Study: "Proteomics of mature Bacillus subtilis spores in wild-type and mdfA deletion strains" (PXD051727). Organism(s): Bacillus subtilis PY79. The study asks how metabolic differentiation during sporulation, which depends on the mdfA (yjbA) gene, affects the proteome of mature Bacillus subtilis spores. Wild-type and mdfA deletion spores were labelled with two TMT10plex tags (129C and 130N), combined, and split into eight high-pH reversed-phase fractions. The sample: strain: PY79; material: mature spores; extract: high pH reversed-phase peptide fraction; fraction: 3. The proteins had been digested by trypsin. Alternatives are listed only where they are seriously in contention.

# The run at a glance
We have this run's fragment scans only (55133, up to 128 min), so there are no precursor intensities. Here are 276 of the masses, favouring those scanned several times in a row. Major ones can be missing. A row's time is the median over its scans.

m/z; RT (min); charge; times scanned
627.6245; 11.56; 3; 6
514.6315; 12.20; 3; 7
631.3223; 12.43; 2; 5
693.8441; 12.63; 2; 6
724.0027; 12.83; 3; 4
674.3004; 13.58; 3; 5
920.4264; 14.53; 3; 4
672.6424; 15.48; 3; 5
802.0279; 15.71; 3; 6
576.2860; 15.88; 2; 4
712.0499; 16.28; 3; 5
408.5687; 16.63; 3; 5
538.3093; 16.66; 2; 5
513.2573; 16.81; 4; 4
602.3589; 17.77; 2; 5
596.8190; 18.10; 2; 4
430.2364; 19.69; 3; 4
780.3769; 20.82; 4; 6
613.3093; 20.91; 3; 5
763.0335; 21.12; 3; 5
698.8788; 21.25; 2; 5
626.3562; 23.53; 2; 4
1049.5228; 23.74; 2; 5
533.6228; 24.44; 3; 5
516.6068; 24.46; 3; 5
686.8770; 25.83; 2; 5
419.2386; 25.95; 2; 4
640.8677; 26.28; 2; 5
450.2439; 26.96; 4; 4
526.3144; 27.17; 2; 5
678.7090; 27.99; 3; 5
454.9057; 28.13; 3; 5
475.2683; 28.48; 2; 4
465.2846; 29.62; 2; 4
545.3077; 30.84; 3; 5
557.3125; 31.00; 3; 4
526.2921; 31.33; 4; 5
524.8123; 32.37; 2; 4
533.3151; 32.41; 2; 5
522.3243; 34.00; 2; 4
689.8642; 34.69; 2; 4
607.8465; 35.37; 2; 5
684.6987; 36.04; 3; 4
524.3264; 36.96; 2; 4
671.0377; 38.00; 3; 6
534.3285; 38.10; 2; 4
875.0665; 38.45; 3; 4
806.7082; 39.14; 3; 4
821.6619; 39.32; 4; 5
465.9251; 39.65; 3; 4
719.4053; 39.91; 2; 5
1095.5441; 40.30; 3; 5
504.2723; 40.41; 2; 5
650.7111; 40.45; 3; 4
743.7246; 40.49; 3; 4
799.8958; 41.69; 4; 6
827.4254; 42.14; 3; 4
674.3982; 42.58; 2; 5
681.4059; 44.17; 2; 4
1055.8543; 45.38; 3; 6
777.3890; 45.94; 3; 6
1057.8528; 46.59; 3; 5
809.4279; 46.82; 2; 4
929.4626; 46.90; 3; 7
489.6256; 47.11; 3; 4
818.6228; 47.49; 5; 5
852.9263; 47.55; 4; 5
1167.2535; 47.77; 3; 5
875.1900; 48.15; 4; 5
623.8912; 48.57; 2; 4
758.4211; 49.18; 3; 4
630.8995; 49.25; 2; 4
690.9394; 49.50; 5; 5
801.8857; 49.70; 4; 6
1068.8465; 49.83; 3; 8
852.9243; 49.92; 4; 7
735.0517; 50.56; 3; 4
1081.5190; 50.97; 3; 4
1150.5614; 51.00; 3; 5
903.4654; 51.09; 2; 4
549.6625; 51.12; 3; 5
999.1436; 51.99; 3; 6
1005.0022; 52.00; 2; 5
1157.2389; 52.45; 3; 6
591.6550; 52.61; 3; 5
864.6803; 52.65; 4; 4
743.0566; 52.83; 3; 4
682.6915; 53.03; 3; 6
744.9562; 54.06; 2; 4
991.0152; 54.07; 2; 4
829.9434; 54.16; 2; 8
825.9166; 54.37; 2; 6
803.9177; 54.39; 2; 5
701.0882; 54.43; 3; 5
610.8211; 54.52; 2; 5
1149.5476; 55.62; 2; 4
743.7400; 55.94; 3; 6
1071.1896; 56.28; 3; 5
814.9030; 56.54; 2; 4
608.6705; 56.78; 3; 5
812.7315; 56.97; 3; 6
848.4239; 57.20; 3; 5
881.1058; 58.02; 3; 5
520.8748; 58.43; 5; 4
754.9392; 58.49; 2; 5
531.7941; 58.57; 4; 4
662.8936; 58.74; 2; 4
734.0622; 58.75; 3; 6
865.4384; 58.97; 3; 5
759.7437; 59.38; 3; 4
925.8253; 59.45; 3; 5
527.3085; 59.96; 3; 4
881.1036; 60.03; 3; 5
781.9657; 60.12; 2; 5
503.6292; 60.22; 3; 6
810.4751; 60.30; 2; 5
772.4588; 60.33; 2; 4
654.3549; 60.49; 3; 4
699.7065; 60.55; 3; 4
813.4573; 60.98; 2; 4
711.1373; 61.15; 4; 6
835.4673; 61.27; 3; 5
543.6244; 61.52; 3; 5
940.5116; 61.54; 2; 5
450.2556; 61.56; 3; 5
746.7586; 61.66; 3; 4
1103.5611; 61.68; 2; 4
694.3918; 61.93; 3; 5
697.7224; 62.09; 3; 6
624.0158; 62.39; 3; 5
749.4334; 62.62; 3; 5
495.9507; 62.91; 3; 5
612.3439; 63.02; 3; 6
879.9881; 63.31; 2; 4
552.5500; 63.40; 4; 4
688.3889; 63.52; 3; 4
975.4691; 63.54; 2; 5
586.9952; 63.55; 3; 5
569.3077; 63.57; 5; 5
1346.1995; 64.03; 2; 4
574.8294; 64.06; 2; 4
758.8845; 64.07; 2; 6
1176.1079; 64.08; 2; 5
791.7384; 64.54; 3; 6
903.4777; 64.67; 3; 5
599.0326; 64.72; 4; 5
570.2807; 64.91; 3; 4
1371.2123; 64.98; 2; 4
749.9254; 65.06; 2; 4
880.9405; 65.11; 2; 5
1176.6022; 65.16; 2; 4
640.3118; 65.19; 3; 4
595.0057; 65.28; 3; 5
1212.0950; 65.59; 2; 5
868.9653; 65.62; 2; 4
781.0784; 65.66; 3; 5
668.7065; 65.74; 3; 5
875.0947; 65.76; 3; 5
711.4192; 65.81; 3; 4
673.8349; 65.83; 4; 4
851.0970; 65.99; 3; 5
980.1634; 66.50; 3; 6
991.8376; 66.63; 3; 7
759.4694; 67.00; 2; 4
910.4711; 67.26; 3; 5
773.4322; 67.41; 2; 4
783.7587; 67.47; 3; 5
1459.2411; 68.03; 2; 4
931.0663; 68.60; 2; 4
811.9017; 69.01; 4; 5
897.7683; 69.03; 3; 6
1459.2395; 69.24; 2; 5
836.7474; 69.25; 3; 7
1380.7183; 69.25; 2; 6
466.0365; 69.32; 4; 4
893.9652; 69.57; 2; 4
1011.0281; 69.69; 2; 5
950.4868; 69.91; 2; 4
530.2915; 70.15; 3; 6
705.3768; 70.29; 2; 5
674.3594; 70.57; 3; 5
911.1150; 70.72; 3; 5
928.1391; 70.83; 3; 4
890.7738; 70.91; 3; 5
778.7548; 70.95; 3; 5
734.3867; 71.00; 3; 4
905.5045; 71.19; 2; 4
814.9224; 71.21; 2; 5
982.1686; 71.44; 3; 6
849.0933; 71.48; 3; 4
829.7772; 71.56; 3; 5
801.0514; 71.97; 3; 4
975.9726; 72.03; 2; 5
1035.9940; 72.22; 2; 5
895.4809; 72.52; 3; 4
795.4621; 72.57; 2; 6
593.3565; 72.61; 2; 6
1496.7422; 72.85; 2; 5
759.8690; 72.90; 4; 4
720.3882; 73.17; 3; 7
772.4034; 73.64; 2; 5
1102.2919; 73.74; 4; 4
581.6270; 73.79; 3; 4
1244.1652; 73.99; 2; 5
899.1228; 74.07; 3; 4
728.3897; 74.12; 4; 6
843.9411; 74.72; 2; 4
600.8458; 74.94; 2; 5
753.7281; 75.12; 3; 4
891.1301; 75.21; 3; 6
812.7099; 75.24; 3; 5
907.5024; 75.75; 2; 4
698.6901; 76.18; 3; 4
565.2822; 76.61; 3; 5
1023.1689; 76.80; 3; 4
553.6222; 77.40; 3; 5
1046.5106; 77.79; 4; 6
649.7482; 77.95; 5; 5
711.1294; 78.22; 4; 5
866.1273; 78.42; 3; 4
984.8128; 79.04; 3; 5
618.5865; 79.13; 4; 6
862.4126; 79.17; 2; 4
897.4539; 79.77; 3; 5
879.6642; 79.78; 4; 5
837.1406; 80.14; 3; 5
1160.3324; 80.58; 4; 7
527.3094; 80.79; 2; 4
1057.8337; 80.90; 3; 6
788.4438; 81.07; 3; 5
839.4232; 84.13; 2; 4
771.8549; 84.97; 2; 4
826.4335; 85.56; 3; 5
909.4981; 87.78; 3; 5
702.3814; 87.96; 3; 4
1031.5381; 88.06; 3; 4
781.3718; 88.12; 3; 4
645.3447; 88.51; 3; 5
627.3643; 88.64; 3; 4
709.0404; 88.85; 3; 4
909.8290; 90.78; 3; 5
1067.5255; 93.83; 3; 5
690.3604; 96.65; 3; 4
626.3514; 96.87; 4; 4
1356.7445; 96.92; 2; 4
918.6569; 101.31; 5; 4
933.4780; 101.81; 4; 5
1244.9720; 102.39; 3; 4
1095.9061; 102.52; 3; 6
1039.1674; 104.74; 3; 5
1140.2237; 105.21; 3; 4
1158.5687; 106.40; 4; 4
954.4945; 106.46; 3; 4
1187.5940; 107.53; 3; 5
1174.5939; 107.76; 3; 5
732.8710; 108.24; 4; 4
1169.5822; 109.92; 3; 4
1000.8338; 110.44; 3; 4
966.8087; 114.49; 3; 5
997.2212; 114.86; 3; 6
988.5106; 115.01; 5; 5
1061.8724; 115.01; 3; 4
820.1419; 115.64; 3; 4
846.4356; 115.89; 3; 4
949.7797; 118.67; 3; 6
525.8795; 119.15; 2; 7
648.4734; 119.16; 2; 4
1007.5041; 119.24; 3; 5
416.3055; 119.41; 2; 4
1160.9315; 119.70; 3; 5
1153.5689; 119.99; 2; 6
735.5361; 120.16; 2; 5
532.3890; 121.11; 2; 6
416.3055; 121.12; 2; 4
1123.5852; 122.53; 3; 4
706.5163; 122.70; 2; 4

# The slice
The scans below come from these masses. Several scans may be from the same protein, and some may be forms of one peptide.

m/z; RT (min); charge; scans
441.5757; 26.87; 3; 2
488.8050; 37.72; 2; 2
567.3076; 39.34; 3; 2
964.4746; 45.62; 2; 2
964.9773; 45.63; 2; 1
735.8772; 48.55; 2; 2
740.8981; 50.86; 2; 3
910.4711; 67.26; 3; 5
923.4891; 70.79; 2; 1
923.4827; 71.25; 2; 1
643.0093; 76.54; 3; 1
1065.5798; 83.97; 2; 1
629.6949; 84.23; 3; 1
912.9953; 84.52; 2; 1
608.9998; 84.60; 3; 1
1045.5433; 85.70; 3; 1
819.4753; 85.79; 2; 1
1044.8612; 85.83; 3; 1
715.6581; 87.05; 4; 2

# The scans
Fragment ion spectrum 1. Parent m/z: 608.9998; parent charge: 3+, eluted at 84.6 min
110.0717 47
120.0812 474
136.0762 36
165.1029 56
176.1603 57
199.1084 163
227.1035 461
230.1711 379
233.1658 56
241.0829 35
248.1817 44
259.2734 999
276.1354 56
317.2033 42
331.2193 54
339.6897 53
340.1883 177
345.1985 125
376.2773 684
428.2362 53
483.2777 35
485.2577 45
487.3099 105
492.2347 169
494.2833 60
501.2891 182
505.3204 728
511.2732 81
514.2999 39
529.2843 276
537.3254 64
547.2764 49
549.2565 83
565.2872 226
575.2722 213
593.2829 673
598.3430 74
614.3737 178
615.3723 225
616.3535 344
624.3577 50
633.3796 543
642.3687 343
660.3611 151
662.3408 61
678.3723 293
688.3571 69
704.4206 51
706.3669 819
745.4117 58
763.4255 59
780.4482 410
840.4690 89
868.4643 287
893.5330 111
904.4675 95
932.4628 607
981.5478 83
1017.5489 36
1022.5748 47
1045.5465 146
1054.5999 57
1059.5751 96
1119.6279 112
Annotation:
- y1 +K(+229.16), 376.2773
- y2 +E, 505.3204
- y3 +Q, 633.3796
- y4 +F, 780.4482
- y5 +L, 893.5330
- y6 +E, 1022.5748
- y7 +P, 1119.6279
- b1 +(+229.16)-D, 345.1985
- b2 +M(+15.99), 492.2347
- b3 +T, 593.2829
- b4 +I, 706.3669
- b6 +PE, 932.4628
- b7 +L, 1045.5465
- y2-H2O, 487.3099
- y3-H2O, 615.3723
- y3-NH3, 616.3535
- y4-NH3, 763.4255
- b2-CH4SO, 428.2362
- b3-CH4SO, 529.2843
- b3-H2O, 575.2722
- b4-CH4SO, 642.3687
- b4-H2O, 688.3571
- b6-CH4SO, 868.4643
- b7-CH4SO, 981.5478
- a1, 317.2033
- a3, 565.2872
- a4, 678.3723
- a6, 904.4675
- a7, 1017.5489
- int. PE-CO, 199.1084
- int. PE, 227.1035
- int. FQ, 276.1354
- int. IPE, 340.1883
- F immonium, 120.0812
- cleaved tag, 230.1711
Proposed peptide: (+229.16)-DM(+15.99)TIPELFQEK(+229.16)
Chance of being right: 0.99
Protein: Surfactin synthase subunit 1 (srfAA, P27206)

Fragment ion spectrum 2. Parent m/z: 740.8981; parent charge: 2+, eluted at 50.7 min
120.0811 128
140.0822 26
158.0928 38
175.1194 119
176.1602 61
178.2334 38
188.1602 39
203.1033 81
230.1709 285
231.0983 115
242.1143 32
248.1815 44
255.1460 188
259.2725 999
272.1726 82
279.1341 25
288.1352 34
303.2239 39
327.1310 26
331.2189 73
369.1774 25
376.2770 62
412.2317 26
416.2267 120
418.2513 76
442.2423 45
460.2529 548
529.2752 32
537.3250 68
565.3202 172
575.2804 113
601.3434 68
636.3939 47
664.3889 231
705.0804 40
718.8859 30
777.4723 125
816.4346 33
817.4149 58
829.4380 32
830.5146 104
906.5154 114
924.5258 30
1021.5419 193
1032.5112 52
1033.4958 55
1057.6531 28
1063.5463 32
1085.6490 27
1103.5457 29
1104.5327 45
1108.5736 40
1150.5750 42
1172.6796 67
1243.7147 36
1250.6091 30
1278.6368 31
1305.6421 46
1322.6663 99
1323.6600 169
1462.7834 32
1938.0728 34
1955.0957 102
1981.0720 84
Annotation:
- y1 +R, 175.1194
- y2 +P, 272.1726
- y4 +ST, 460.2529
- y5 +N(+0.98), 575.2804
- y7 +LE, 817.4149
- y9 +FV, 1063.5463
- y10 +S, 1150.5750
- b1 +(+229.16)-T, 331.2189
- b2 +S, 418.2513
- b3 +F, 565.3202
- b4 +V, 664.3889
- b5 +L, 777.4723
- b6 +E, 906.5154
- b7 +N(+0.98), 1021.5419
- b8 +S, 1108.5736
- y1-NH3, 158.0928
- y2-NH3, 255.1460
- y4-H2O, 442.2423
- a1, 303.2239
- a3, 537.3250
- a4, 636.3939
- F immonium, 120.0811
- cleaved tag, 230.1709
Proposed peptide: (+229.16)-TSFVLEN(+0.98)STPR
Chance of being right: 0.99
Protein: Surfactin synthase subunit 1 (srfAA, P27206)

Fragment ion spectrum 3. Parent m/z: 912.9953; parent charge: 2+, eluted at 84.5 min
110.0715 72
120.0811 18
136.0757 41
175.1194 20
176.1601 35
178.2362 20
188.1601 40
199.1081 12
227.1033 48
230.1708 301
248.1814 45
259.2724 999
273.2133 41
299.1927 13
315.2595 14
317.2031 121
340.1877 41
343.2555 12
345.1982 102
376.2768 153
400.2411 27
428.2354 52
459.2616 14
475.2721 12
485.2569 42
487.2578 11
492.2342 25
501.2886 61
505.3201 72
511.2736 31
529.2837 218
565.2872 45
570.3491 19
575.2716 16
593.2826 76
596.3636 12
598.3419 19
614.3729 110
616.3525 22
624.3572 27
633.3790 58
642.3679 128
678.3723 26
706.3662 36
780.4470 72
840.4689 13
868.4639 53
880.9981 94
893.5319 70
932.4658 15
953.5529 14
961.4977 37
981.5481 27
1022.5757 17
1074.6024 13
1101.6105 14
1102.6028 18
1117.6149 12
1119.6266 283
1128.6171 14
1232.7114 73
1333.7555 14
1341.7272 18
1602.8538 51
The same neutral mass as scan 1, at another charge and at about the same time. Recurring here: that scan's b6, y1, y2, y3, y4, y5, y6 and y7.
Annotation:
- y1 +K(+229.16), 376.2768
- y2 +E, 505.3201
- y3 +Q, 633.3790
- y4 +F, 780.4470
- y5 +L, 893.5319
- y6 +E, 1022.5757
- y7 +P, 1119.6266
- y8 +I, 1232.7114
- y9 +T, 1333.7555
- b1 +(+229.16)-D, 345.1982
- b2 +M(+15.99), 492.2342
- b3 +T, 593.2826
- b4 +I, 706.3662
- b6 +PE, 932.4658
- y3-NH3, 616.3525
- y7-H2O, 1101.6105
- y7-NH3, 1102.6028
- b2-CH4SO, 428.2354
- b3-CH4SO, 529.2837
- b3-H2O, 575.2716
- b4-CH4SO, 642.3679
- b6-CH4SO, 868.4639
- b7-CH4SO, 981.5481
- b8-CH4SO, 1128.6171
- a1, 317.2031
- a3, 565.2872
- a4, 678.3723
- prec-CH4SO++, 880.9981
- int. IPE, 340.1877
- int. PELF, 487.2578
- F immonium, 120.0811
- cleaved tag, 230.1708
Proposed peptide: (+229.16)-DM(+15.99)TIPELFQEK(+229.16)
Chance of being right: 0.99
Protein: Surfactin synthase subunit 1 (srfAA, P27206)

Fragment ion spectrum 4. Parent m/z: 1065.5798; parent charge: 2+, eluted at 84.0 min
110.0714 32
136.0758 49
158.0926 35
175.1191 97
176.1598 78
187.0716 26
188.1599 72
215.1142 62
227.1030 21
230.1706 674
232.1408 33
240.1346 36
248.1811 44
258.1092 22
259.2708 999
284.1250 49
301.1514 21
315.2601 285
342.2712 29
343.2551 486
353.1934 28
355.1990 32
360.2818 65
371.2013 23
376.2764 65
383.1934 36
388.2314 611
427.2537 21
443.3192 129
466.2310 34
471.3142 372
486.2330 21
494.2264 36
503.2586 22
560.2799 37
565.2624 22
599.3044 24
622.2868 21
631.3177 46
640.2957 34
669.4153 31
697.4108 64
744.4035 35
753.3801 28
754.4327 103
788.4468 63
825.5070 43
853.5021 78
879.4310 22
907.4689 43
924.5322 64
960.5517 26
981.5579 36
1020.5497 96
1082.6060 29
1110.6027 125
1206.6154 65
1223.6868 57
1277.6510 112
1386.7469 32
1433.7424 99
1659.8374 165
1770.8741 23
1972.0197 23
Annotation:
- y1 +R, 175.1191
- y2 +G, 232.1408
- y4 +GV, 388.2314
- y5 +D, 503.2586
- y6 +G, 560.2799
- y7 +A, 631.3177
- y8 +I, 744.4035
- y9 +Y, 907.4689
- y10 +L, 1020.5497
- y12 +GE, 1206.6154
- y13 +A, 1277.6510
- y15 +GV, 1433.7424
- y17 +PE, 1659.8374
- b1 +(+229.16)-L, 343.2551
- b2 +Q, 471.3142
- b4 +PE, 697.4108
- b5 +G, 754.4327
- b6 +V, 853.5021
- b7 +A, 924.5322
- b8 +G, 981.5579
- b9 +E, 1110.6027
- b10 +L, 1223.6868
- b11 +Y, 1386.7469
- y1-NH3, 158.0926
- y2-NH3, 215.1142
- y4-NH3, 371.2013
- y5-NH3, 486.2330
- y18-NH3, 1770.8741
- a1, 315.2601
- a2, 443.3192
- a4, 669.4153
- a6, 825.5070
- a9, 1082.6060
- int. EG, 187.0716
- int. PE, 227.1030
- int. AGE, 258.1092
- int. PEG, 284.1250
- int. PEGV, 383.1934
- Y immonium, 136.0758
- cleaved tag, 230.1706
Proposed peptide: (+229.16)-LQPEGVAGELYIAGDGVGR
Chance of being right: 0.90
Protein: Surfactin synthase subunit 1 (srfAA, P27206)

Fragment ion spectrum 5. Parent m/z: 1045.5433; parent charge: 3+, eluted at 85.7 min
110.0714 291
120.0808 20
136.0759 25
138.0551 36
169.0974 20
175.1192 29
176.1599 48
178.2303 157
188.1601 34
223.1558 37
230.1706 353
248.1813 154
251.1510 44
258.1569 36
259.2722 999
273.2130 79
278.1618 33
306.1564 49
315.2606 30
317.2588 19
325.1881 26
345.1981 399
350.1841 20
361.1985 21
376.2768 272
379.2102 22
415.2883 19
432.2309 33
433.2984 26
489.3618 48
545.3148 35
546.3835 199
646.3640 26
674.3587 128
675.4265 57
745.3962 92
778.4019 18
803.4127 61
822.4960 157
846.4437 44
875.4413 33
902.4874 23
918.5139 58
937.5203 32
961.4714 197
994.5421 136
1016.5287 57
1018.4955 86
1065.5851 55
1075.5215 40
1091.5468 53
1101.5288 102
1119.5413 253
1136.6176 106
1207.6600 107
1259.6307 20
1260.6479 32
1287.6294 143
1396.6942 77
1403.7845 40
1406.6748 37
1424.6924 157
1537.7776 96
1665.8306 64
Annotation:
- y1 +K(+229.16), 376.2768
- y2 +L, 489.3618
- y3 +G, 546.3835
- y4 +E, 675.4265
- y5 +F, 822.4960
- y6 +D, 937.5203
- y7 +G, 994.5421
- y8 +A, 1065.5851
- y9 +A, 1136.6176
- y10 +A, 1207.6600
- b1 +(+229.16)-N(+0.98), 345.1981
- b2 +S, 432.2309
- b3 +I, 545.3148
- b4 +E, 674.3587
- b5 +A, 745.3962
- b6 +T, 846.4437
- b7 +D, 961.4714
- b8 +G, 1018.4955
- b9 +T, 1119.5413
- b11 +PA, 1287.6294
- b12 +H, 1424.6924
- b13 +L, 1537.7776
- b14 +Q, 1665.8306
- y12-CH4SO, 1403.7845
- b9-H2O, 1101.5288
- b12-H2O, 1406.6748
- a4, 646.3640
- a9, 1091.5468
- a11, 1259.6307
- a12, 1396.6942
- int. PA, 169.0974
- int. HL-CO, 223.1558
- int. HL, 251.1510
- int. PAH, 306.1564
- int. HLQ, 379.2102
- H immonium, 110.0714
- F immonium, 120.0808
- cleaved tag, 230.1706
Proposed peptide: (+229.16)-N(+0.98)SIEATDGTPAHLQM(+15.99)LAAAGDFEGLK(+229.16) via the M+2 peak
Chance of being right: 0.90
Protein: Surfactin synthase subunit 1 (srfAA, P27206)

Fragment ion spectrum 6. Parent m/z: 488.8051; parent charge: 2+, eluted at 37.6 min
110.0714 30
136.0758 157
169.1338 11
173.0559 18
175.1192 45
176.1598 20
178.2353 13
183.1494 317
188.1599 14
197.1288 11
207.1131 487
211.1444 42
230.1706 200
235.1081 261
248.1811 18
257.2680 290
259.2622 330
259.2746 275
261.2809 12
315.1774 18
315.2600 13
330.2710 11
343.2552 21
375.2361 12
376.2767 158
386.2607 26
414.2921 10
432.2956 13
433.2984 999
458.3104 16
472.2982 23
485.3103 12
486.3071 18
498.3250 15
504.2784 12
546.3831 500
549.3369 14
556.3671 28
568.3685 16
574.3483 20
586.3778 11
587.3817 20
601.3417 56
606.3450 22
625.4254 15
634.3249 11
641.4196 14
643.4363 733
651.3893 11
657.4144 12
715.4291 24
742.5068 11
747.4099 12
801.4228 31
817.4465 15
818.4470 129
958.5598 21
Annotation:
- y1 +K(+229.16), 376.2767
- y2 +G, 433.2984
- y3 +I, 546.3831
- y4 +P, 643.4363
- y5 +V, 742.5068
- b2 +AY, 235.1081
- b6, 601.3417
- y4-H2O, 625.4254
- a2, 207.1131
- int. VP-CO, 169.1338
- int. PI-CO, 183.1494
- int. VP, 197.1288
- int. PI, 211.1444
- Y immonium, 136.0758
- cleaved tag, 230.1706
Proposed peptide: AYVPIGK(+229.16)
Chance of being right: 0.95
Protein: Surfactin synthase subunit 1 (srfAA, P27206) (or a close relative)

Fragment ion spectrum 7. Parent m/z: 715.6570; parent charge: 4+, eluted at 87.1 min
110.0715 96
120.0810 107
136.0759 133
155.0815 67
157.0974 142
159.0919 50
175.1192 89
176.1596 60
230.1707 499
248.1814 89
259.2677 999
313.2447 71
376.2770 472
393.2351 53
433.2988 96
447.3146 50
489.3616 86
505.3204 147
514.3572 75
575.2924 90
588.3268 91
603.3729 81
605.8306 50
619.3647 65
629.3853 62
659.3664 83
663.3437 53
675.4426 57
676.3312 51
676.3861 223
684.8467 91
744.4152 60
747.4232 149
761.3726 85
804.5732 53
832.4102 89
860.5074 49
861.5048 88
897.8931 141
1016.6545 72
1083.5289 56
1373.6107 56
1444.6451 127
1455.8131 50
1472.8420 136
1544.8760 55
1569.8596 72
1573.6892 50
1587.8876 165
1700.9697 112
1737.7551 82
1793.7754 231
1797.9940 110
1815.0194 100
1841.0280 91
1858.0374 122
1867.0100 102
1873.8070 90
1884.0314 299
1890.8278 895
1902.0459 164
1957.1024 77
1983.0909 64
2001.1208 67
Annotation:
- y1 +K(+229.16), 376.2770
- y2 +E, 505.3204
- y10, 1472.8420
- b3 +(+229.16)-N(+0.98)ET, 575.2924
- b12, 1815.0194
- y10-NH3, 1455.8131
- b12-NH3, 1797.9940
- W immonium, 159.0919
- cleaved tag, 230.1707
Proposed peptide: (+229.16)-N(+0.98)ETEK(+229.16)AIAAIWQDVLNVEK(+229.16)
Chance of being right: 0.55
Protein: Surfactin synthase subunit 1 (srfAA, P27206), if the peptide is right

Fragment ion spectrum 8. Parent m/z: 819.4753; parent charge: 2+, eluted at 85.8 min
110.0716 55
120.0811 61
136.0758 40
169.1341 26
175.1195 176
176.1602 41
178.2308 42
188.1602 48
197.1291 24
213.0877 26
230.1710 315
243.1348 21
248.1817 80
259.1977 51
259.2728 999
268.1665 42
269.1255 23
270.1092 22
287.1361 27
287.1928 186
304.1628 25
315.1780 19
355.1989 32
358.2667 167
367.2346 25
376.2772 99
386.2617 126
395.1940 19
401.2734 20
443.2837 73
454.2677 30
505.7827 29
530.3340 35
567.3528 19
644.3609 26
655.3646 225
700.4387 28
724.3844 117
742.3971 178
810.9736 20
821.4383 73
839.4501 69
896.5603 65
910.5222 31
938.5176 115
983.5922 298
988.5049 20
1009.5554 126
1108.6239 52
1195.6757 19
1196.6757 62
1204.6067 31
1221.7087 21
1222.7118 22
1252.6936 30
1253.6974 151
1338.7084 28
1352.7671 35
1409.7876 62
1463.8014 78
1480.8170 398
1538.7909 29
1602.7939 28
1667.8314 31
Annotation:
- y1 +R, 175.1195
- y2 +E, 304.1628
- y4 +LI, 530.3340
- y6 +AV, 700.4387
- y8 +PV, 896.5603
- y9 +S, 983.5922
- y11 +PD, 1195.6757
- y12 +G, 1252.6936
- b1 +(+229.16)-G, 287.1928
- b2 +V, 386.2617
- b3 +G, 443.2837
- b5 +PD, 655.3646
- b6 +S, 742.3971
- b7 +P, 839.4501
- b8 +V, 938.5176
- b9 +A, 1009.5554
- b10 +V, 1108.6239
- b11 +L, 1221.7087
- y2-NH3, 287.1361
- b6-H2O, 724.3844
- b7-H2O, 821.4383
- a1, 259.1977
- a2, 358.2667
- a8, 910.5222
- int. PV-CO, 169.1341
- int. PV, 197.1291
- int. PD, 213.0877
- int. IE, 243.1348
- int. PVA, 268.1665
- int. GPD, 270.1092
- int. SPVA, 355.1989
- int. PVAV, 367.2346
- cleaved tag, 230.1710
- b11 isotope, 1222.7118
Proposed peptide: (+229.16)-GVGPDSPVAVLIER
Chance of being right: 0.99
Protein: Surfactin synthase subunit 1 (srfAA, P27206)

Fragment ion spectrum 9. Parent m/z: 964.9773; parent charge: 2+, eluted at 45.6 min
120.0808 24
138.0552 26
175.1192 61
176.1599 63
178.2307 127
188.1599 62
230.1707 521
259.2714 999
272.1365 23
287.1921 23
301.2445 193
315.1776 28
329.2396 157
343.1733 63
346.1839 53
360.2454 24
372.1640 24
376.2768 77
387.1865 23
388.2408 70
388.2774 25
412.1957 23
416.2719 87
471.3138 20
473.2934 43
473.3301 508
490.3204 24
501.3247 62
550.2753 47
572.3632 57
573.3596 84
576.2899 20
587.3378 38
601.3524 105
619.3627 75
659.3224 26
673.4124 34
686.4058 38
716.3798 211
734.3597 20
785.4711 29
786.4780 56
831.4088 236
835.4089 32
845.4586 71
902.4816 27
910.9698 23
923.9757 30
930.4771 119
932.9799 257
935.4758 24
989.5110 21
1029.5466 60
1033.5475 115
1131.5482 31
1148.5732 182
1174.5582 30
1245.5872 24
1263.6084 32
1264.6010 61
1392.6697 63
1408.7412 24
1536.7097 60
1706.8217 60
Annotation:
- y1 +R, 175.1192
- y3 +GN, 346.1839
- b1 +(+229.16)-V, 329.2396
- b2 +S, 416.2719
- b3 +G, 473.2934
- b4 +Q, 601.3524
- b5 +N(+0.98), 716.3798
- b6 +D, 831.4088
- b7 +V, 930.4771
- b8 +V, 1029.5466
- y2-NH3, 272.1365
- y5-CH4SO, 576.2899
- y7-CH4SO, 734.3597
- y8-CH4SO, 835.4089
- y10-CH4SO, 1033.5475
- y11-CH4SO, 1148.5732
- y12-CH4SO, 1263.6084
- a1, 301.2445
- a2, 388.2774
- a4, 573.3596
- a7, 902.4816
- F immonium, 120.0808
- cleaved tag, 230.1707
- y12-CH4SO isotope, 1264.6010
Proposed peptide: (+229.16)-VSGQN(+0.98)DVVTGTFM(+15.99)GNR via the M+1 peak
Chance of being right: 0.45
Protein: Surfactin synthase subunit 1 (srfAA, P27206), if the peptide is right

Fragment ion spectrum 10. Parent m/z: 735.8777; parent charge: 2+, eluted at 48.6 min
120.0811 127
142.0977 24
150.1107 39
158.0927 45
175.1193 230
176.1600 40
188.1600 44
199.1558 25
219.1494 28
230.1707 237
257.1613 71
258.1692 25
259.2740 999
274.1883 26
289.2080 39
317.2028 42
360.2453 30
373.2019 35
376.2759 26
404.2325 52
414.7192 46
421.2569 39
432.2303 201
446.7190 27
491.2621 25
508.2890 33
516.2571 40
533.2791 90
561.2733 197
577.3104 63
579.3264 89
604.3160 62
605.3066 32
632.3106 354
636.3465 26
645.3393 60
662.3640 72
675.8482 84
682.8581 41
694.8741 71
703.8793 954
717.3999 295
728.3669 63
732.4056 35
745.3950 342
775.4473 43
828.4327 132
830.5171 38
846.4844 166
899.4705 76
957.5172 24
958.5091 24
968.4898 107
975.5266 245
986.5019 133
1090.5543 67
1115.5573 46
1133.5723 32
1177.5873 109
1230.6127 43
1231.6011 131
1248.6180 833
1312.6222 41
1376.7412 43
Annotation:
- y1 +R, 175.1193
- y2 +V, 274.1883
- y3 +F, 421.2569
- y4 +S, 508.2890
- y5 +A, 579.3264
- b1 +(+229.16)-S, 317.2028
- b2 +D, 432.2303
- b3 +E, 561.2733
- b4 +A, 632.3106
- b5 +I, 745.3950
- y1-NH3, 158.0927
- y2-NH3, 257.1613
- y4-NH3, 491.2621
- y6-CH4SO, 662.3640
- y7-CH4SO, 775.4473
- y8-CH4SO, 846.4844
- y9-CH4SO, 975.5266
- y10-CH4SO, 1090.5543
- b6-CH4SO, 828.4327
- b7-CH4SO, 899.4705
- b8-CH4SO, 986.5019
- b9-CH4SO, 1133.5723
- a1, 289.2080
- a2, 404.2325
- a3, 533.2791
- a4, 604.3160
- a5, 717.3999
- prec-CH4SO++, 703.8793
- F immonium, 120.0811
- cleaved tag, 230.1707
Proposed peptide: (+229.16)-SDEAIM(+15.99)ASFVR
Chance of being right: 0.99
Protein: Surfactin synthase subunit 1 (srfAA, P27206)

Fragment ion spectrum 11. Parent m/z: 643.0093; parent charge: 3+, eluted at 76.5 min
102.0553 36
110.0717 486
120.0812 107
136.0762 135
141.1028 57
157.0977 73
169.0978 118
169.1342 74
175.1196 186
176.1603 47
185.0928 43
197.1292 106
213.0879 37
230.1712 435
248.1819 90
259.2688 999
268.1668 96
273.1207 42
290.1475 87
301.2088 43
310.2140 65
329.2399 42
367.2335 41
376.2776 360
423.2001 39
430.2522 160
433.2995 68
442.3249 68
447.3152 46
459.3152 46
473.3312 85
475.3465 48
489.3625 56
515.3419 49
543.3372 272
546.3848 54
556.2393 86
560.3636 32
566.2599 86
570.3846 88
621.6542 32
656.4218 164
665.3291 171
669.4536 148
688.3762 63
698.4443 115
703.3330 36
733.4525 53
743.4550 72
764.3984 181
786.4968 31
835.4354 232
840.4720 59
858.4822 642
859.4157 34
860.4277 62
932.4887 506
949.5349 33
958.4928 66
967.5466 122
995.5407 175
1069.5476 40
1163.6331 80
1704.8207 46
Annotation:
- y1 +R, 175.1196
- y2 +D, 290.1475
- y4 +FE, 566.2599
- y5 +V, 665.3291
- y6 +V, 764.3984
- y7 +A, 835.4354
- y8 +P, 932.4887
- y9 +H, 1069.5476
- b1 +(+229.16)-A, 301.2088
- b2 +E, 430.2522
- b3 +L, 543.3372
- b4 +L, 656.4218
- b5 +S, 743.4550
- b6 +D, 858.4822
- b7 +H, 995.5407
- b9 +PA, 1163.6331
- y2-NH3, 273.1207
- b6-H2O, 840.4720
- a3, 515.3419
- a7, 967.5466
- int. PA-CO, 141.1028
- int. PA, 169.0978
- int. PAV, 268.1668
- int. PAVV, 367.2335
- E immonium, 102.0553
- H immonium, 110.0717
- F immonium, 120.0812
- cleaved tag, 230.1712
Proposed peptide: (+229.16)-AELLSDHPAVVFEDR
Chance of being right: 0.99
Protein: Surfactin synthase subunit 1 (srfAA, P27206)

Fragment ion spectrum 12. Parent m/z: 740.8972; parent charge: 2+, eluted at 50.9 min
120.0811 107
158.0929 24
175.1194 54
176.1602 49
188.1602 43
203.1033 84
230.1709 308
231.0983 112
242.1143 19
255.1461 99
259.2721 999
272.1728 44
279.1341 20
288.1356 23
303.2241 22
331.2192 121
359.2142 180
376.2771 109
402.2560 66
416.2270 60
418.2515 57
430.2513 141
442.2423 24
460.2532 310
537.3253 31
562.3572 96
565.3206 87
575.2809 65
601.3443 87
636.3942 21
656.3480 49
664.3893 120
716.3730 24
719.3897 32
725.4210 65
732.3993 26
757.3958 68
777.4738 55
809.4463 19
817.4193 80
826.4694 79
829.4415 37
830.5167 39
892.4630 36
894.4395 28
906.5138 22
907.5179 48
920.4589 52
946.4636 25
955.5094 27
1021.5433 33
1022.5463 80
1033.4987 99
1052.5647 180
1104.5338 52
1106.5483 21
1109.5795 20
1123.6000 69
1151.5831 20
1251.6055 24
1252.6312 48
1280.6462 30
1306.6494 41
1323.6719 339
The same precursor as scan 2 and at about the same time. Shared peaks include scan 2's b4, b5, b6, b7, y1, y2, y4 and y5.
Annotation:
- y1 +R, 175.1194
- y2 +P, 272.1728
- y4 +ST, 460.2532
- y5 +N(+0.98), 575.2809
- b1 +(+229.16)-T, 331.2192
- b2 +S, 418.2515
- b3 +F, 565.3206
- b4 +V, 664.3893
- b5 +L, 777.4738
- b6 +E, 906.5138
- b7 +N(+0.98), 1021.5433
- y1-NH3, 158.0929
- y2-NH3, 255.1461
- y4-H2O, 442.2423
- a1, 303.2241
- a3, 537.3253
- a4, 636.3942
- F immonium, 120.0811
- cleaved tag, 230.1709
Proposed peptide: (+229.16)-TSFVLEN(+0.98)STPR
Chance of being right: 0.99
Protein: Surfactin synthase subunit 1 (srfAA, P27206)

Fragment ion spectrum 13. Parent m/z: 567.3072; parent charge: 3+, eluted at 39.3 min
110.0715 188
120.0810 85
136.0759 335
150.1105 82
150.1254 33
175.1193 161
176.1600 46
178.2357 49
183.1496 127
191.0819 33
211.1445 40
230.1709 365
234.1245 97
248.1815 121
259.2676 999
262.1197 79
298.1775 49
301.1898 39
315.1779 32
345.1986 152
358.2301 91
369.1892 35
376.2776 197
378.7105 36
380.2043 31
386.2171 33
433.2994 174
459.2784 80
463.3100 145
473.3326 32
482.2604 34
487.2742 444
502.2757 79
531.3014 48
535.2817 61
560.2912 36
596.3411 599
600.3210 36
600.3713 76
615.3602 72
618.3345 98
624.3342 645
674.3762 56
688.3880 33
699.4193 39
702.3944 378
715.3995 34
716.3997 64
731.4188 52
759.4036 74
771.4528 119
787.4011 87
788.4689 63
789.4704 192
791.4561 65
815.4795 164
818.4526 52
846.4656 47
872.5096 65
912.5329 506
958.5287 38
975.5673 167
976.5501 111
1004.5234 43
Annotation:
- y1 +R, 175.1193
- y4 +AQQ, 502.2757
- y5 +L, 615.3602
- y6 +S, 702.3944
- y7 +L, 815.4795
- y8 +P, 912.5329
- b1 +(+229.16)-Q, 358.2301
- b2 +E, 487.2742
- b3 +H, 624.3342
- b4 +Y, 787.4011
- a2, 459.2784
- a3, 596.3411
- a4, 759.4036
- int. PL-CO, 183.1496
- int. PL, 211.1445
- int. PLS, 298.1775
- H immonium, 110.0715
- Y immonium, 136.0759
- cleaved tag, 230.1709
Proposed peptide: (+229.16)-QEHYPLSLAQQR via the M+1 peak
Chance of being right: 0.99
Protein: Surfactin synthase subunit 1 (srfAA, P27206)

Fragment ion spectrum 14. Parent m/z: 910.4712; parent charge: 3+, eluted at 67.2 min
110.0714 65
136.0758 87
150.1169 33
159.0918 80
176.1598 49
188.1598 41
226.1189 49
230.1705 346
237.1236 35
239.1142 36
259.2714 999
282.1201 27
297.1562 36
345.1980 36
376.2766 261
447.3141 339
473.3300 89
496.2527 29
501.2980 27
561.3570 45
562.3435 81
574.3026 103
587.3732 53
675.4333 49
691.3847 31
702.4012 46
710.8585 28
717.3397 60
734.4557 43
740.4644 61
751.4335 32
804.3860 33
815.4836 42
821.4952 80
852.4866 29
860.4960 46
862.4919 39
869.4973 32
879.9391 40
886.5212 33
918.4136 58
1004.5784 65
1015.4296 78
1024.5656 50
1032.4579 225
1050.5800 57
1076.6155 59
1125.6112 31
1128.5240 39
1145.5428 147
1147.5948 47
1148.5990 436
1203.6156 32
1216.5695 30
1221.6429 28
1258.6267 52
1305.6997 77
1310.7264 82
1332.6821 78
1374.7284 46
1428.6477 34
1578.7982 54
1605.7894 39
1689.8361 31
Annotation:
- y1 +K(+229.16), 376.2766
- y2 +A, 447.3141
- y3 +N, 561.3570
- b1 +(+229.16)-N(+0.98), 345.1980
- b2 +R, 501.2980
- b8, 1147.5948
- b8++, 574.3026
- b10 +GQ, 1332.6821
- b12 +SW, 1605.7894
- b5-NH3, 751.4335
- b6-NH3, 852.4866
- Y immonium, 136.0758
- W immonium, 159.0918
- cleaved tag, 230.1705
Proposed peptide: (+229.16)-N(+0.98)RPAVTYN(+0.98)GQSWTYGELNAK(+229.16)
Chance of being right: 0.99
Protein: a variant or close relative of Surfactin synthase subunit 1 (srfAA, P27206)

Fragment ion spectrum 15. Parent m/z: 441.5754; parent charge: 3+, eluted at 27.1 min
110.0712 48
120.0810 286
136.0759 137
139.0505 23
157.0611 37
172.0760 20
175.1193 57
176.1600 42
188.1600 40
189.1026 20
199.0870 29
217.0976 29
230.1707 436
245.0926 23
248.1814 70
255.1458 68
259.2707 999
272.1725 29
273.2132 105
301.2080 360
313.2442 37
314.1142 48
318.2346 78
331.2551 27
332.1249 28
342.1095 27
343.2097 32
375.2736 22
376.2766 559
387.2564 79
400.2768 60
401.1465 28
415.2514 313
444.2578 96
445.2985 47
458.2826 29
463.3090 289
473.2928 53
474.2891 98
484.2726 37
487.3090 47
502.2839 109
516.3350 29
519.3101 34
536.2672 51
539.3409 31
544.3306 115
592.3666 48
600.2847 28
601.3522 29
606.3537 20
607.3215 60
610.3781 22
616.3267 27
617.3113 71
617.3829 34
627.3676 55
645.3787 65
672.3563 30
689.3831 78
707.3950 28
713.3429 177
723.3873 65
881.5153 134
Annotation:
- y1 +R, 175.1193
- y2 +P, 272.1725
- y3 +A, 343.2097
- y4 +T, 444.2578
- y5 +Y, 607.3215
- b1 +(+229.16)-A, 301.2080
- b2 +V, 400.2768
- b3 +S, 487.3090
- b4 +G, 544.3306
- b5 +T, 645.3787
- y2-NH3, 255.1458
- b5-H2O, 627.3676
- a1, 273.2132
- a4, 516.3350
- a5, 617.3829
- Y immonium, 136.0759
- cleaved tag, 230.1707
Proposed peptide: (+229.16)-AVSGTAYTAPR
Chance of being right: 0.90
Protein: Surfactin synthase subunit 1 (srfAA, P27206)

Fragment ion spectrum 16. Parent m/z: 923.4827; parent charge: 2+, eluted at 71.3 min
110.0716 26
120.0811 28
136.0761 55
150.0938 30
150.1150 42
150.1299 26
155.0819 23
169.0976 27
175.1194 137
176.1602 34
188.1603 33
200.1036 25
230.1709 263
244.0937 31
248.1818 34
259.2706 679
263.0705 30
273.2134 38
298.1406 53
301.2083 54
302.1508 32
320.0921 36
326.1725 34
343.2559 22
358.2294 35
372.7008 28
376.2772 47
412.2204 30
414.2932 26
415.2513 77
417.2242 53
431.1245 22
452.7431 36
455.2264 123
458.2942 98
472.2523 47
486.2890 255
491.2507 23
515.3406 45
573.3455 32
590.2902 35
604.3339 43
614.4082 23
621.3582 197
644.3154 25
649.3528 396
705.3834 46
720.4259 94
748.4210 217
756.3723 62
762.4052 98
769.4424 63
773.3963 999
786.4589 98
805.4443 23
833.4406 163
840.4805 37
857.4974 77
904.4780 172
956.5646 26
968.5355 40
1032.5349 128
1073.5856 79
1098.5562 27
Annotation:
- y1 +R, 175.1194
- y4 +PAE, 472.2523
- y7 +PGF, 773.3963
- y10 +PID, 1098.5562
- b1 +(+229.16)-A, 301.2083
- b2 +G, 358.2294
- b3 +G, 415.2513
- b4 +A, 486.2890
- b5 +Y, 649.3528
- b6 +V, 748.4210
- b9 +PID, 1073.5856
- y4-NH3, 455.2264
- y7-NH3, 756.3723
- a1, 273.2134
- a4, 458.2942
- a5, 621.3582
- a6, 720.4259
- int. PG, 155.0819
- int. PA, 169.0976
- int. PAE, 298.1406
- int. PGF, 302.1508
- int. PID, 326.1725
- F immonium, 120.0811
- Y immonium, 136.0761
- cleaved tag, 230.1709
Proposed peptide: (+229.16)-AGGAYVPIDPGFPAER
Chance of being right: 0.90
Protein: Surfactin synthase subunit 1 (srfAA, P27206)

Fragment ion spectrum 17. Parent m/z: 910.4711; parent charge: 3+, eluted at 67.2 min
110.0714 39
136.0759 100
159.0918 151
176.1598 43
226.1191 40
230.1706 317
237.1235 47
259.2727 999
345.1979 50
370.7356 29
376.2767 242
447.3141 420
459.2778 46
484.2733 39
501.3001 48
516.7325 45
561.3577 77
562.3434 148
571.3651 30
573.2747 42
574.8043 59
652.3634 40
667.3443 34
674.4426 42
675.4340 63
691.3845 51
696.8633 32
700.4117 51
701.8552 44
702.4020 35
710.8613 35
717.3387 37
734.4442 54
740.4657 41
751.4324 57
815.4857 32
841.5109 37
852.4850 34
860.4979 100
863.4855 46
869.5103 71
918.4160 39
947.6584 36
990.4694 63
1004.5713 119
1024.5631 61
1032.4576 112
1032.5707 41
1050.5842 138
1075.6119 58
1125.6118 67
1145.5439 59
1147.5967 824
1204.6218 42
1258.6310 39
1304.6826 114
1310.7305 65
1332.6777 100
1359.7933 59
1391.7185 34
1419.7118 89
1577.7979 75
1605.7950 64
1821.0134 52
The same precursor as scan 14 and at about the same time. Recurring here: scan 14's b1, b2, b8, b10, b12, y1, y2 and y3.
Annotation:
- y1 +K(+229.16), 376.2767
- y2 +A, 447.3141
- y3 +N, 561.3577
- y4 +L, 674.4426
- b1 +(+229.16)-N(+0.98), 345.1979
- b2 +R, 501.3001
- b6, 869.5103
- b7 +Y, 1032.5707
- b8 +N(+0.98), 1147.5967
- b9 +G, 1204.6218
- b10 +Q, 1332.6777
- b11 +S, 1419.7118
- b12 +W, 1605.7950
- b2-NH3, 484.2733
- b4-NH3, 652.3634
- b5-NH3, 751.4324
- b6-NH3, 852.4850
- a6, 841.5109
- a7, 1004.5713
- a10, 1304.6826
- a11, 1391.7185
- a12, 1577.7979
- Y immonium, 136.0759
- W immonium, 159.0918
- cleaved tag, 230.1706
Proposed peptide: (+229.16)-N(+0.98)RPAVTYN(+0.98)GQSWTYGELNAK(+229.16)
Chance of being right: 0.99
Protein: a variant or close relative of Surfactin synthase subunit 1 (srfAA, P27206)

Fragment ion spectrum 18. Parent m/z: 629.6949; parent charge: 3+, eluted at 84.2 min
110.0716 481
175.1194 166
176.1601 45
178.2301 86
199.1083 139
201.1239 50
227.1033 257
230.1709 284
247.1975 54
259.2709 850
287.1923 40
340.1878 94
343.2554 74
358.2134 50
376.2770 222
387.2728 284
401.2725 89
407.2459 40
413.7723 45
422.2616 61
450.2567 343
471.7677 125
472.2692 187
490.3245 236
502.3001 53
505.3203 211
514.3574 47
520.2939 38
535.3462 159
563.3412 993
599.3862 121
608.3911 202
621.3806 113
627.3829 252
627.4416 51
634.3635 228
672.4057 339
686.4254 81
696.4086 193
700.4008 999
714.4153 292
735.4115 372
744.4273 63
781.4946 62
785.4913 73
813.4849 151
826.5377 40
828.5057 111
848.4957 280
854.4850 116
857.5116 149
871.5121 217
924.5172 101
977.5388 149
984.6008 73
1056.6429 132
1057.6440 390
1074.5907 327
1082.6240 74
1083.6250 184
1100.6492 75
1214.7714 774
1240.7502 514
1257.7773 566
Annotation:
- y1 +K(+229.16), 376.2770
- y2 +E, 505.3203
- y3 +E, 634.3635
- y4 +T, 735.4115
- y5 +L, 848.4957
- y6 +E, 977.5388
- y7 +P, 1074.5907
- b1 +(+229.16)-G, 287.1923
- b2 +Y, 450.2567
- b3 +L, 563.3412
- b4 +H, 700.4008
- b5 +L, 813.4849
- b5++, 407.2459
- b7++ +PE, 520.2939
- a2, 422.2616
- a3, 535.3462
- a4, 672.4057
- a5, 785.4913
- int. LPE, 340.1878
- H immonium, 110.0716
- cleaved tag, 230.1709
Proposed peptide: (+229.16)-GYLHLPELTEEK(+229.16)
Chance of being right: 0.99
Protein: Surfactin synthase subunit 1 (srfAA, P27206)

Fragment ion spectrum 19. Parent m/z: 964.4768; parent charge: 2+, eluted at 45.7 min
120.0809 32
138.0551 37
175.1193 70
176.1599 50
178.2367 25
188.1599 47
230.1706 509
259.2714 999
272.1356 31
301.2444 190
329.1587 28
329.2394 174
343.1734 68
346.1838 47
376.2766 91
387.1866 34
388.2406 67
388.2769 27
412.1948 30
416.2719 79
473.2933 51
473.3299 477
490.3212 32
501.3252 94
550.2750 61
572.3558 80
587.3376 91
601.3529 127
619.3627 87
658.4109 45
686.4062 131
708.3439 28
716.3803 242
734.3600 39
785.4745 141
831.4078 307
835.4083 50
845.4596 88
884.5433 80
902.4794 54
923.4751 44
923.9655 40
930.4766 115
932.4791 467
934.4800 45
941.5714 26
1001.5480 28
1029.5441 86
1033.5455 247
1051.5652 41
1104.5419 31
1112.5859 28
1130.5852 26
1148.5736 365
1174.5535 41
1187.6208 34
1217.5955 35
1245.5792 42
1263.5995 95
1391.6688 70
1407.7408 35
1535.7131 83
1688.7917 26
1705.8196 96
Annotation:
- y1 +R, 175.1193
- y3 +GN, 346.1838
- b1 +(+229.16)-V, 329.2394
- b2 +S, 416.2719
- b3 +G, 473.2933
- b4 +Q, 601.3529
- b5 +N(+0.98), 716.3803
- b6 +D, 831.4078
- b7 +V, 930.4766
- b8 +V, 1029.5441
- b9 +T, 1130.5852
- b10 +G, 1187.6208
- y2-NH3, 272.1356
- y3-NH3, 329.1587
- y7-CH4SO, 734.3600
- y8-CH4SO, 835.4083
- y9-CH4SO, 934.4800
- y10-CH4SO, 1033.5455
- y11-CH4SO, 1148.5736
- y12-CH4SO, 1263.5995
- y15-CH4SO, 1535.7131
- b9-H2O, 1112.5859
- a1, 301.2444
- a2, 388.2769
- a7, 902.4794
- a8, 1001.5480
- prec-CH4SO++, 932.4791
- F immonium, 120.0809
- cleaved tag, 230.1706
Proposed peptide: (+229.16)-VSGQN(+0.98)DVVTGTFM(+15.99)GNR
Chance of being right: 0.99
Protein: Surfactin synthase subunit 1 (srfAA, P27206)

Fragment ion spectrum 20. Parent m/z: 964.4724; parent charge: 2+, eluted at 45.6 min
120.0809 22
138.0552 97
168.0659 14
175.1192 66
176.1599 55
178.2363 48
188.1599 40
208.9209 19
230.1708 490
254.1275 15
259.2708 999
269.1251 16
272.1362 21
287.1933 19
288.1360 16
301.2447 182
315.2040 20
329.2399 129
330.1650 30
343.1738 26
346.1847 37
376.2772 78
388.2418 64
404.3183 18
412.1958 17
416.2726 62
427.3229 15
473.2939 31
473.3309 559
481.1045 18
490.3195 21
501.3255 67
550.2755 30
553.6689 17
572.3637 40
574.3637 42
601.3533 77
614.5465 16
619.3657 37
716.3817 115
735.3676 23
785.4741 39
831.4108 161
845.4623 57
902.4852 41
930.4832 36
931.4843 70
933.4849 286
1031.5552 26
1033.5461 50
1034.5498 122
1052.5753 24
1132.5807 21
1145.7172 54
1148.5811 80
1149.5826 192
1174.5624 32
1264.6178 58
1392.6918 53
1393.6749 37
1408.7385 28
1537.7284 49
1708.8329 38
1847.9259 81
Same precursor as scan 19 and at about the same time. The peaks in common include that scan's b2, b3, b4, b5, b6, b7, y1 and y3.
Annotation:
- y1 +R, 175.1192
- y3 +GN, 346.1847
- b1 +(+229.16)-V, 329.2399
- b2 +S, 416.2726
- b3 +G, 473.2939
- b4 +Q, 601.3533
- b5 +N(+0.98), 716.3817
- b6 +D, 831.4108
- b7 +V, 930.4832
- y2-NH3, 272.1362
- y10-CH4SO, 1033.5461
- y11-CH4SO, 1148.5811
- a1, 301.2447
- a7, 902.4852
- F immonium, 120.0809
- cleaved tag, 230.1708
Proposed peptide: (+229.16)-VSGQN(+0.98)DVVTGTFM(+15.99)GNR
Chance of being right: 0.98
Protein: Surfactin synthase subunit 1 (srfAA, P27206)

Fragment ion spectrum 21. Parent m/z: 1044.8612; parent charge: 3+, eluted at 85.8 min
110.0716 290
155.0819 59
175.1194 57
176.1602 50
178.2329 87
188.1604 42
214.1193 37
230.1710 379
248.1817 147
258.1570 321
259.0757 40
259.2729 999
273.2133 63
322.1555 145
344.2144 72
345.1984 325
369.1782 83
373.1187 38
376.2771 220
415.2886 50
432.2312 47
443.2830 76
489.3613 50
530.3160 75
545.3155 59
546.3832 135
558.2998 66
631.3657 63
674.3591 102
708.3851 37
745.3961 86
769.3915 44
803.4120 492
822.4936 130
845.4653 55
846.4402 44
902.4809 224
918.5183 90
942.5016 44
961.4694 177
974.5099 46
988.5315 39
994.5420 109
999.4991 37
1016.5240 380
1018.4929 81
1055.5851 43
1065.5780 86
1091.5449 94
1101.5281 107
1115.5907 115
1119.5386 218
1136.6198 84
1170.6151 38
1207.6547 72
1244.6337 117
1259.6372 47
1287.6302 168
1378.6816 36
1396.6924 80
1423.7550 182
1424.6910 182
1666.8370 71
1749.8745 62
Annotation:
- y1 +K(+229.16), 376.2771
- y2 +L, 489.3613
- y3 +G, 546.3832
- y5 +FE, 822.4936
- y7 +GD, 994.5420
- y8 +A, 1065.5780
- y9 +A, 1136.6198
- y10 +A, 1207.6547
- b1 +(+229.16)-N(+0.98), 345.1984
- b2 +S, 432.2312
- b3 +I, 545.3155
- b4 +E, 674.3591
- b5 +A, 745.3961
- b6 +T, 846.4402
- b7 +D, 961.4694
- b8 +G, 1018.4929
- b9 +T, 1119.5386
- b11 +PA, 1287.6302
- b12 +H, 1424.6910
- b13++ +L, 769.3915
- b9-H2O, 1101.5281
- a9, 1091.5449
- a11, 1259.6372
- a12, 1396.6924
- int. AAA, 214.1193
- H immonium, 110.0716
- cleaved tag, 230.1710
Proposed peptide: (+229.16)-N(+0.98)SIEATDGTPAHLQM(+15.99)LAAAGDFEGLK(+229.16)
Chance of being right: 0.90
Protein: Surfactin synthase subunit 1 (srfAA, P27206)

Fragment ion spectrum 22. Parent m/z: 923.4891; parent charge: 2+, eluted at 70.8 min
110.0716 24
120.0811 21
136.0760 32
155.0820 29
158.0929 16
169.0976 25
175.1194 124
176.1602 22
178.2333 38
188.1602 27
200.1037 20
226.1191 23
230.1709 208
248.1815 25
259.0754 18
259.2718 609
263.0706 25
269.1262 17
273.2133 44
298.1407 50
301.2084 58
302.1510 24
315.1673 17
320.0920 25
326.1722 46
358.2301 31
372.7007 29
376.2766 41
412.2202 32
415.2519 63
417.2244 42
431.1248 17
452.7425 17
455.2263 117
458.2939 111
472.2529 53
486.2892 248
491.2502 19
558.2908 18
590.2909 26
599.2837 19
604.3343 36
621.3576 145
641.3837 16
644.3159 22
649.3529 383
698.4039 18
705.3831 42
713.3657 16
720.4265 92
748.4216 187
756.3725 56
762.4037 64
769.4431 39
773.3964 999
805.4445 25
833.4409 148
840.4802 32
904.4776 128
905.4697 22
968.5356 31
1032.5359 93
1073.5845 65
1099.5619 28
The same precursor as scan 16 and at about the same time. Recurring here: that scan's b3, b4, b5, b6, b9, y1, y4 and y7.
Annotation:
- y1 +R, 175.1194
- y4 +PAE, 472.2529
- y7 +PGF, 773.3964
- b1 +(+229.16)-A, 301.2084
- b2 +G, 358.2301
- b3 +G, 415.2519
- b4 +A, 486.2892
- b5 +Y, 649.3529
- b6 +V, 748.4216
- b9 +PID, 1073.5845
- y1-NH3, 158.0929
- y4-NH3, 455.2263
- y7-NH3, 756.3725
- a1, 273.2133
- a4, 458.2939
- a5, 621.3576
- a6, 720.4265
- int. PG, 155.0820
- int. PA, 169.0976
- int. PAE, 298.1407
- int. PGF, 302.1510
- int. PID, 326.1722
- int. PGFPAE, 599.2837
- F immonium, 120.0811
- Y immonium, 136.0760
- cleaved tag, 230.1709
Proposed peptide: (+229.16)-AGGAYVPIDPGFPAER
Chance of being right: 0.99
Protein: Surfactin synthase subunit 1 (srfAA, P27206)

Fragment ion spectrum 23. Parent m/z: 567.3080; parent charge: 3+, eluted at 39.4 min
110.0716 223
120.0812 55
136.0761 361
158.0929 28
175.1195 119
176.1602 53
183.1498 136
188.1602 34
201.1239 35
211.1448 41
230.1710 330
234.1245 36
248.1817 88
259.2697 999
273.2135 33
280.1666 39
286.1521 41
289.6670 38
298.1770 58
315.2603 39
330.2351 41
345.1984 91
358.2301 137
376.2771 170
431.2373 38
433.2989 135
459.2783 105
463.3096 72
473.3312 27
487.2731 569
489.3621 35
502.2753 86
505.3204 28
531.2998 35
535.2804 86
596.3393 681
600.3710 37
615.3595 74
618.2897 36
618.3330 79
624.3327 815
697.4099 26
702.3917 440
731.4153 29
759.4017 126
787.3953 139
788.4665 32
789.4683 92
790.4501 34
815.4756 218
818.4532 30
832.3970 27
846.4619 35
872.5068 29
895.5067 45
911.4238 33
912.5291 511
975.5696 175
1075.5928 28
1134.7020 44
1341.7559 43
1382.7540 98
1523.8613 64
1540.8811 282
Annotation:
- y1 +R, 175.1195
- y3 +QQ, 431.2373
- y4 +A, 502.2753
- y5 +L, 615.3595
- y6 +S, 702.3917
- y7 +L, 815.4756
- y8 +P, 912.5291
- y9 +Y, 1075.5928
- b1 +(+229.16)-Q, 358.2301
- b2 +E, 487.2731
- b3 +H, 624.3327
- b4 +Y, 787.3953
- y1-NH3, 158.0929
- y2-NH3, 286.1521
- y8-NH3, 895.5067
- a1, 330.2351
- a2, 459.2783
- a3, 596.3393
- a4, 759.4017
- int. PL-CO, 183.1498
- int. LS, 201.1239
- int. PL, 211.1448
- int. PLS-H2O, 280.1666
- int. PLS, 298.1770
- H immonium, 110.0716
- Y immonium, 136.0761
- cleaved tag, 230.1710
Proposed peptide: (+229.16)-QEHYPLSLAQQR via the M+1 peak
Chance of being right: 0.99
Protein: Surfactin synthase subunit 1 (srfAA, P27206)

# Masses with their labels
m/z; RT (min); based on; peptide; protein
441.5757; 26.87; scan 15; (+229.16)-AVSGTAYTAPR; srfAA
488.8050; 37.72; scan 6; AYVPIGK(+229.16); srfAA (or a close relative)
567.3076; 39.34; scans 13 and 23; (+229.16)-QEHYPLSLAQQR via the M+1 peak; srfAA
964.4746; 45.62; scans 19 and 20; (+229.16)-VSGQN(+0.98)DVVTGTFM(+15.99)GNR; srfAA
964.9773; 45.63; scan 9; (+229.16)-VSGQN(+0.98)DVVTGTFM(+15.99)GNR via the M+1 peak (only a guess); srfAA, if the peptide is right
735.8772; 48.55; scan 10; (+229.16)-SDEAIM(+15.99)ASFVR; srfAA
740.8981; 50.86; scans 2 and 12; (+229.16)-TSFVLEN(+0.98)STPR; srfAA
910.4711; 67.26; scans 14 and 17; (+229.16)-N(+0.98)RPAVTYN(+0.98)GQSWTYGELNAK(+229.16); a variant or close relative of srfAA
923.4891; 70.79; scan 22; (+229.16)-AGGAYVPIDPGFPAER; srfAA
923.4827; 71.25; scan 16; (+229.16)-AGGAYVPIDPGFPAER; srfAA
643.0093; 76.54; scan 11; (+229.16)-AELLSDHPAVVFEDR; srfAA
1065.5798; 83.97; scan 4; (+229.16)-LQPEGVAGELYIAGDGVGR; srfAA
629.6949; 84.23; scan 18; (+229.16)-GYLHLPELTEEK(+229.16); srfAA
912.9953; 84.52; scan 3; (+229.16)-DM(+15.99)TIPELFQEK(+229.16); srfAA
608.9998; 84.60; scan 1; (+229.16)-DM(+15.99)TIPELFQEK(+229.16); srfAA
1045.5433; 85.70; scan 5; (+229.16)-N(+0.98)SIEATDGTPAHLQM(+15.99)LAAAGDFEGLK(+229.16) via the M+2 peak; srfAA
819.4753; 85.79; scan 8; (+229.16)-GVGPDSPVAVLIER; srfAA
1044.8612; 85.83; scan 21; (+229.16)-N(+0.98)SIEATDGTPAHLQM(+15.99)LAAAGDFEGLK(+229.16); srfAA
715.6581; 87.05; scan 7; (+229.16)-N(+0.98)ETEK(+229.16)AIAAIWQDVLNVEK(+229.16) (uncertain); srfAA, if the peptide is right

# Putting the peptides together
- Scans 1, 2, 3, 4, 5, 6, 8, 10, 11, 12, 13, 14, 15, 16, 17, 18, 19, 20, 21, 22 and 23: 14 peptides of Surfactin synthase subunit 1 (srfAA, P27206) or of its close relatives. Scans 7 and 9 may belong here too.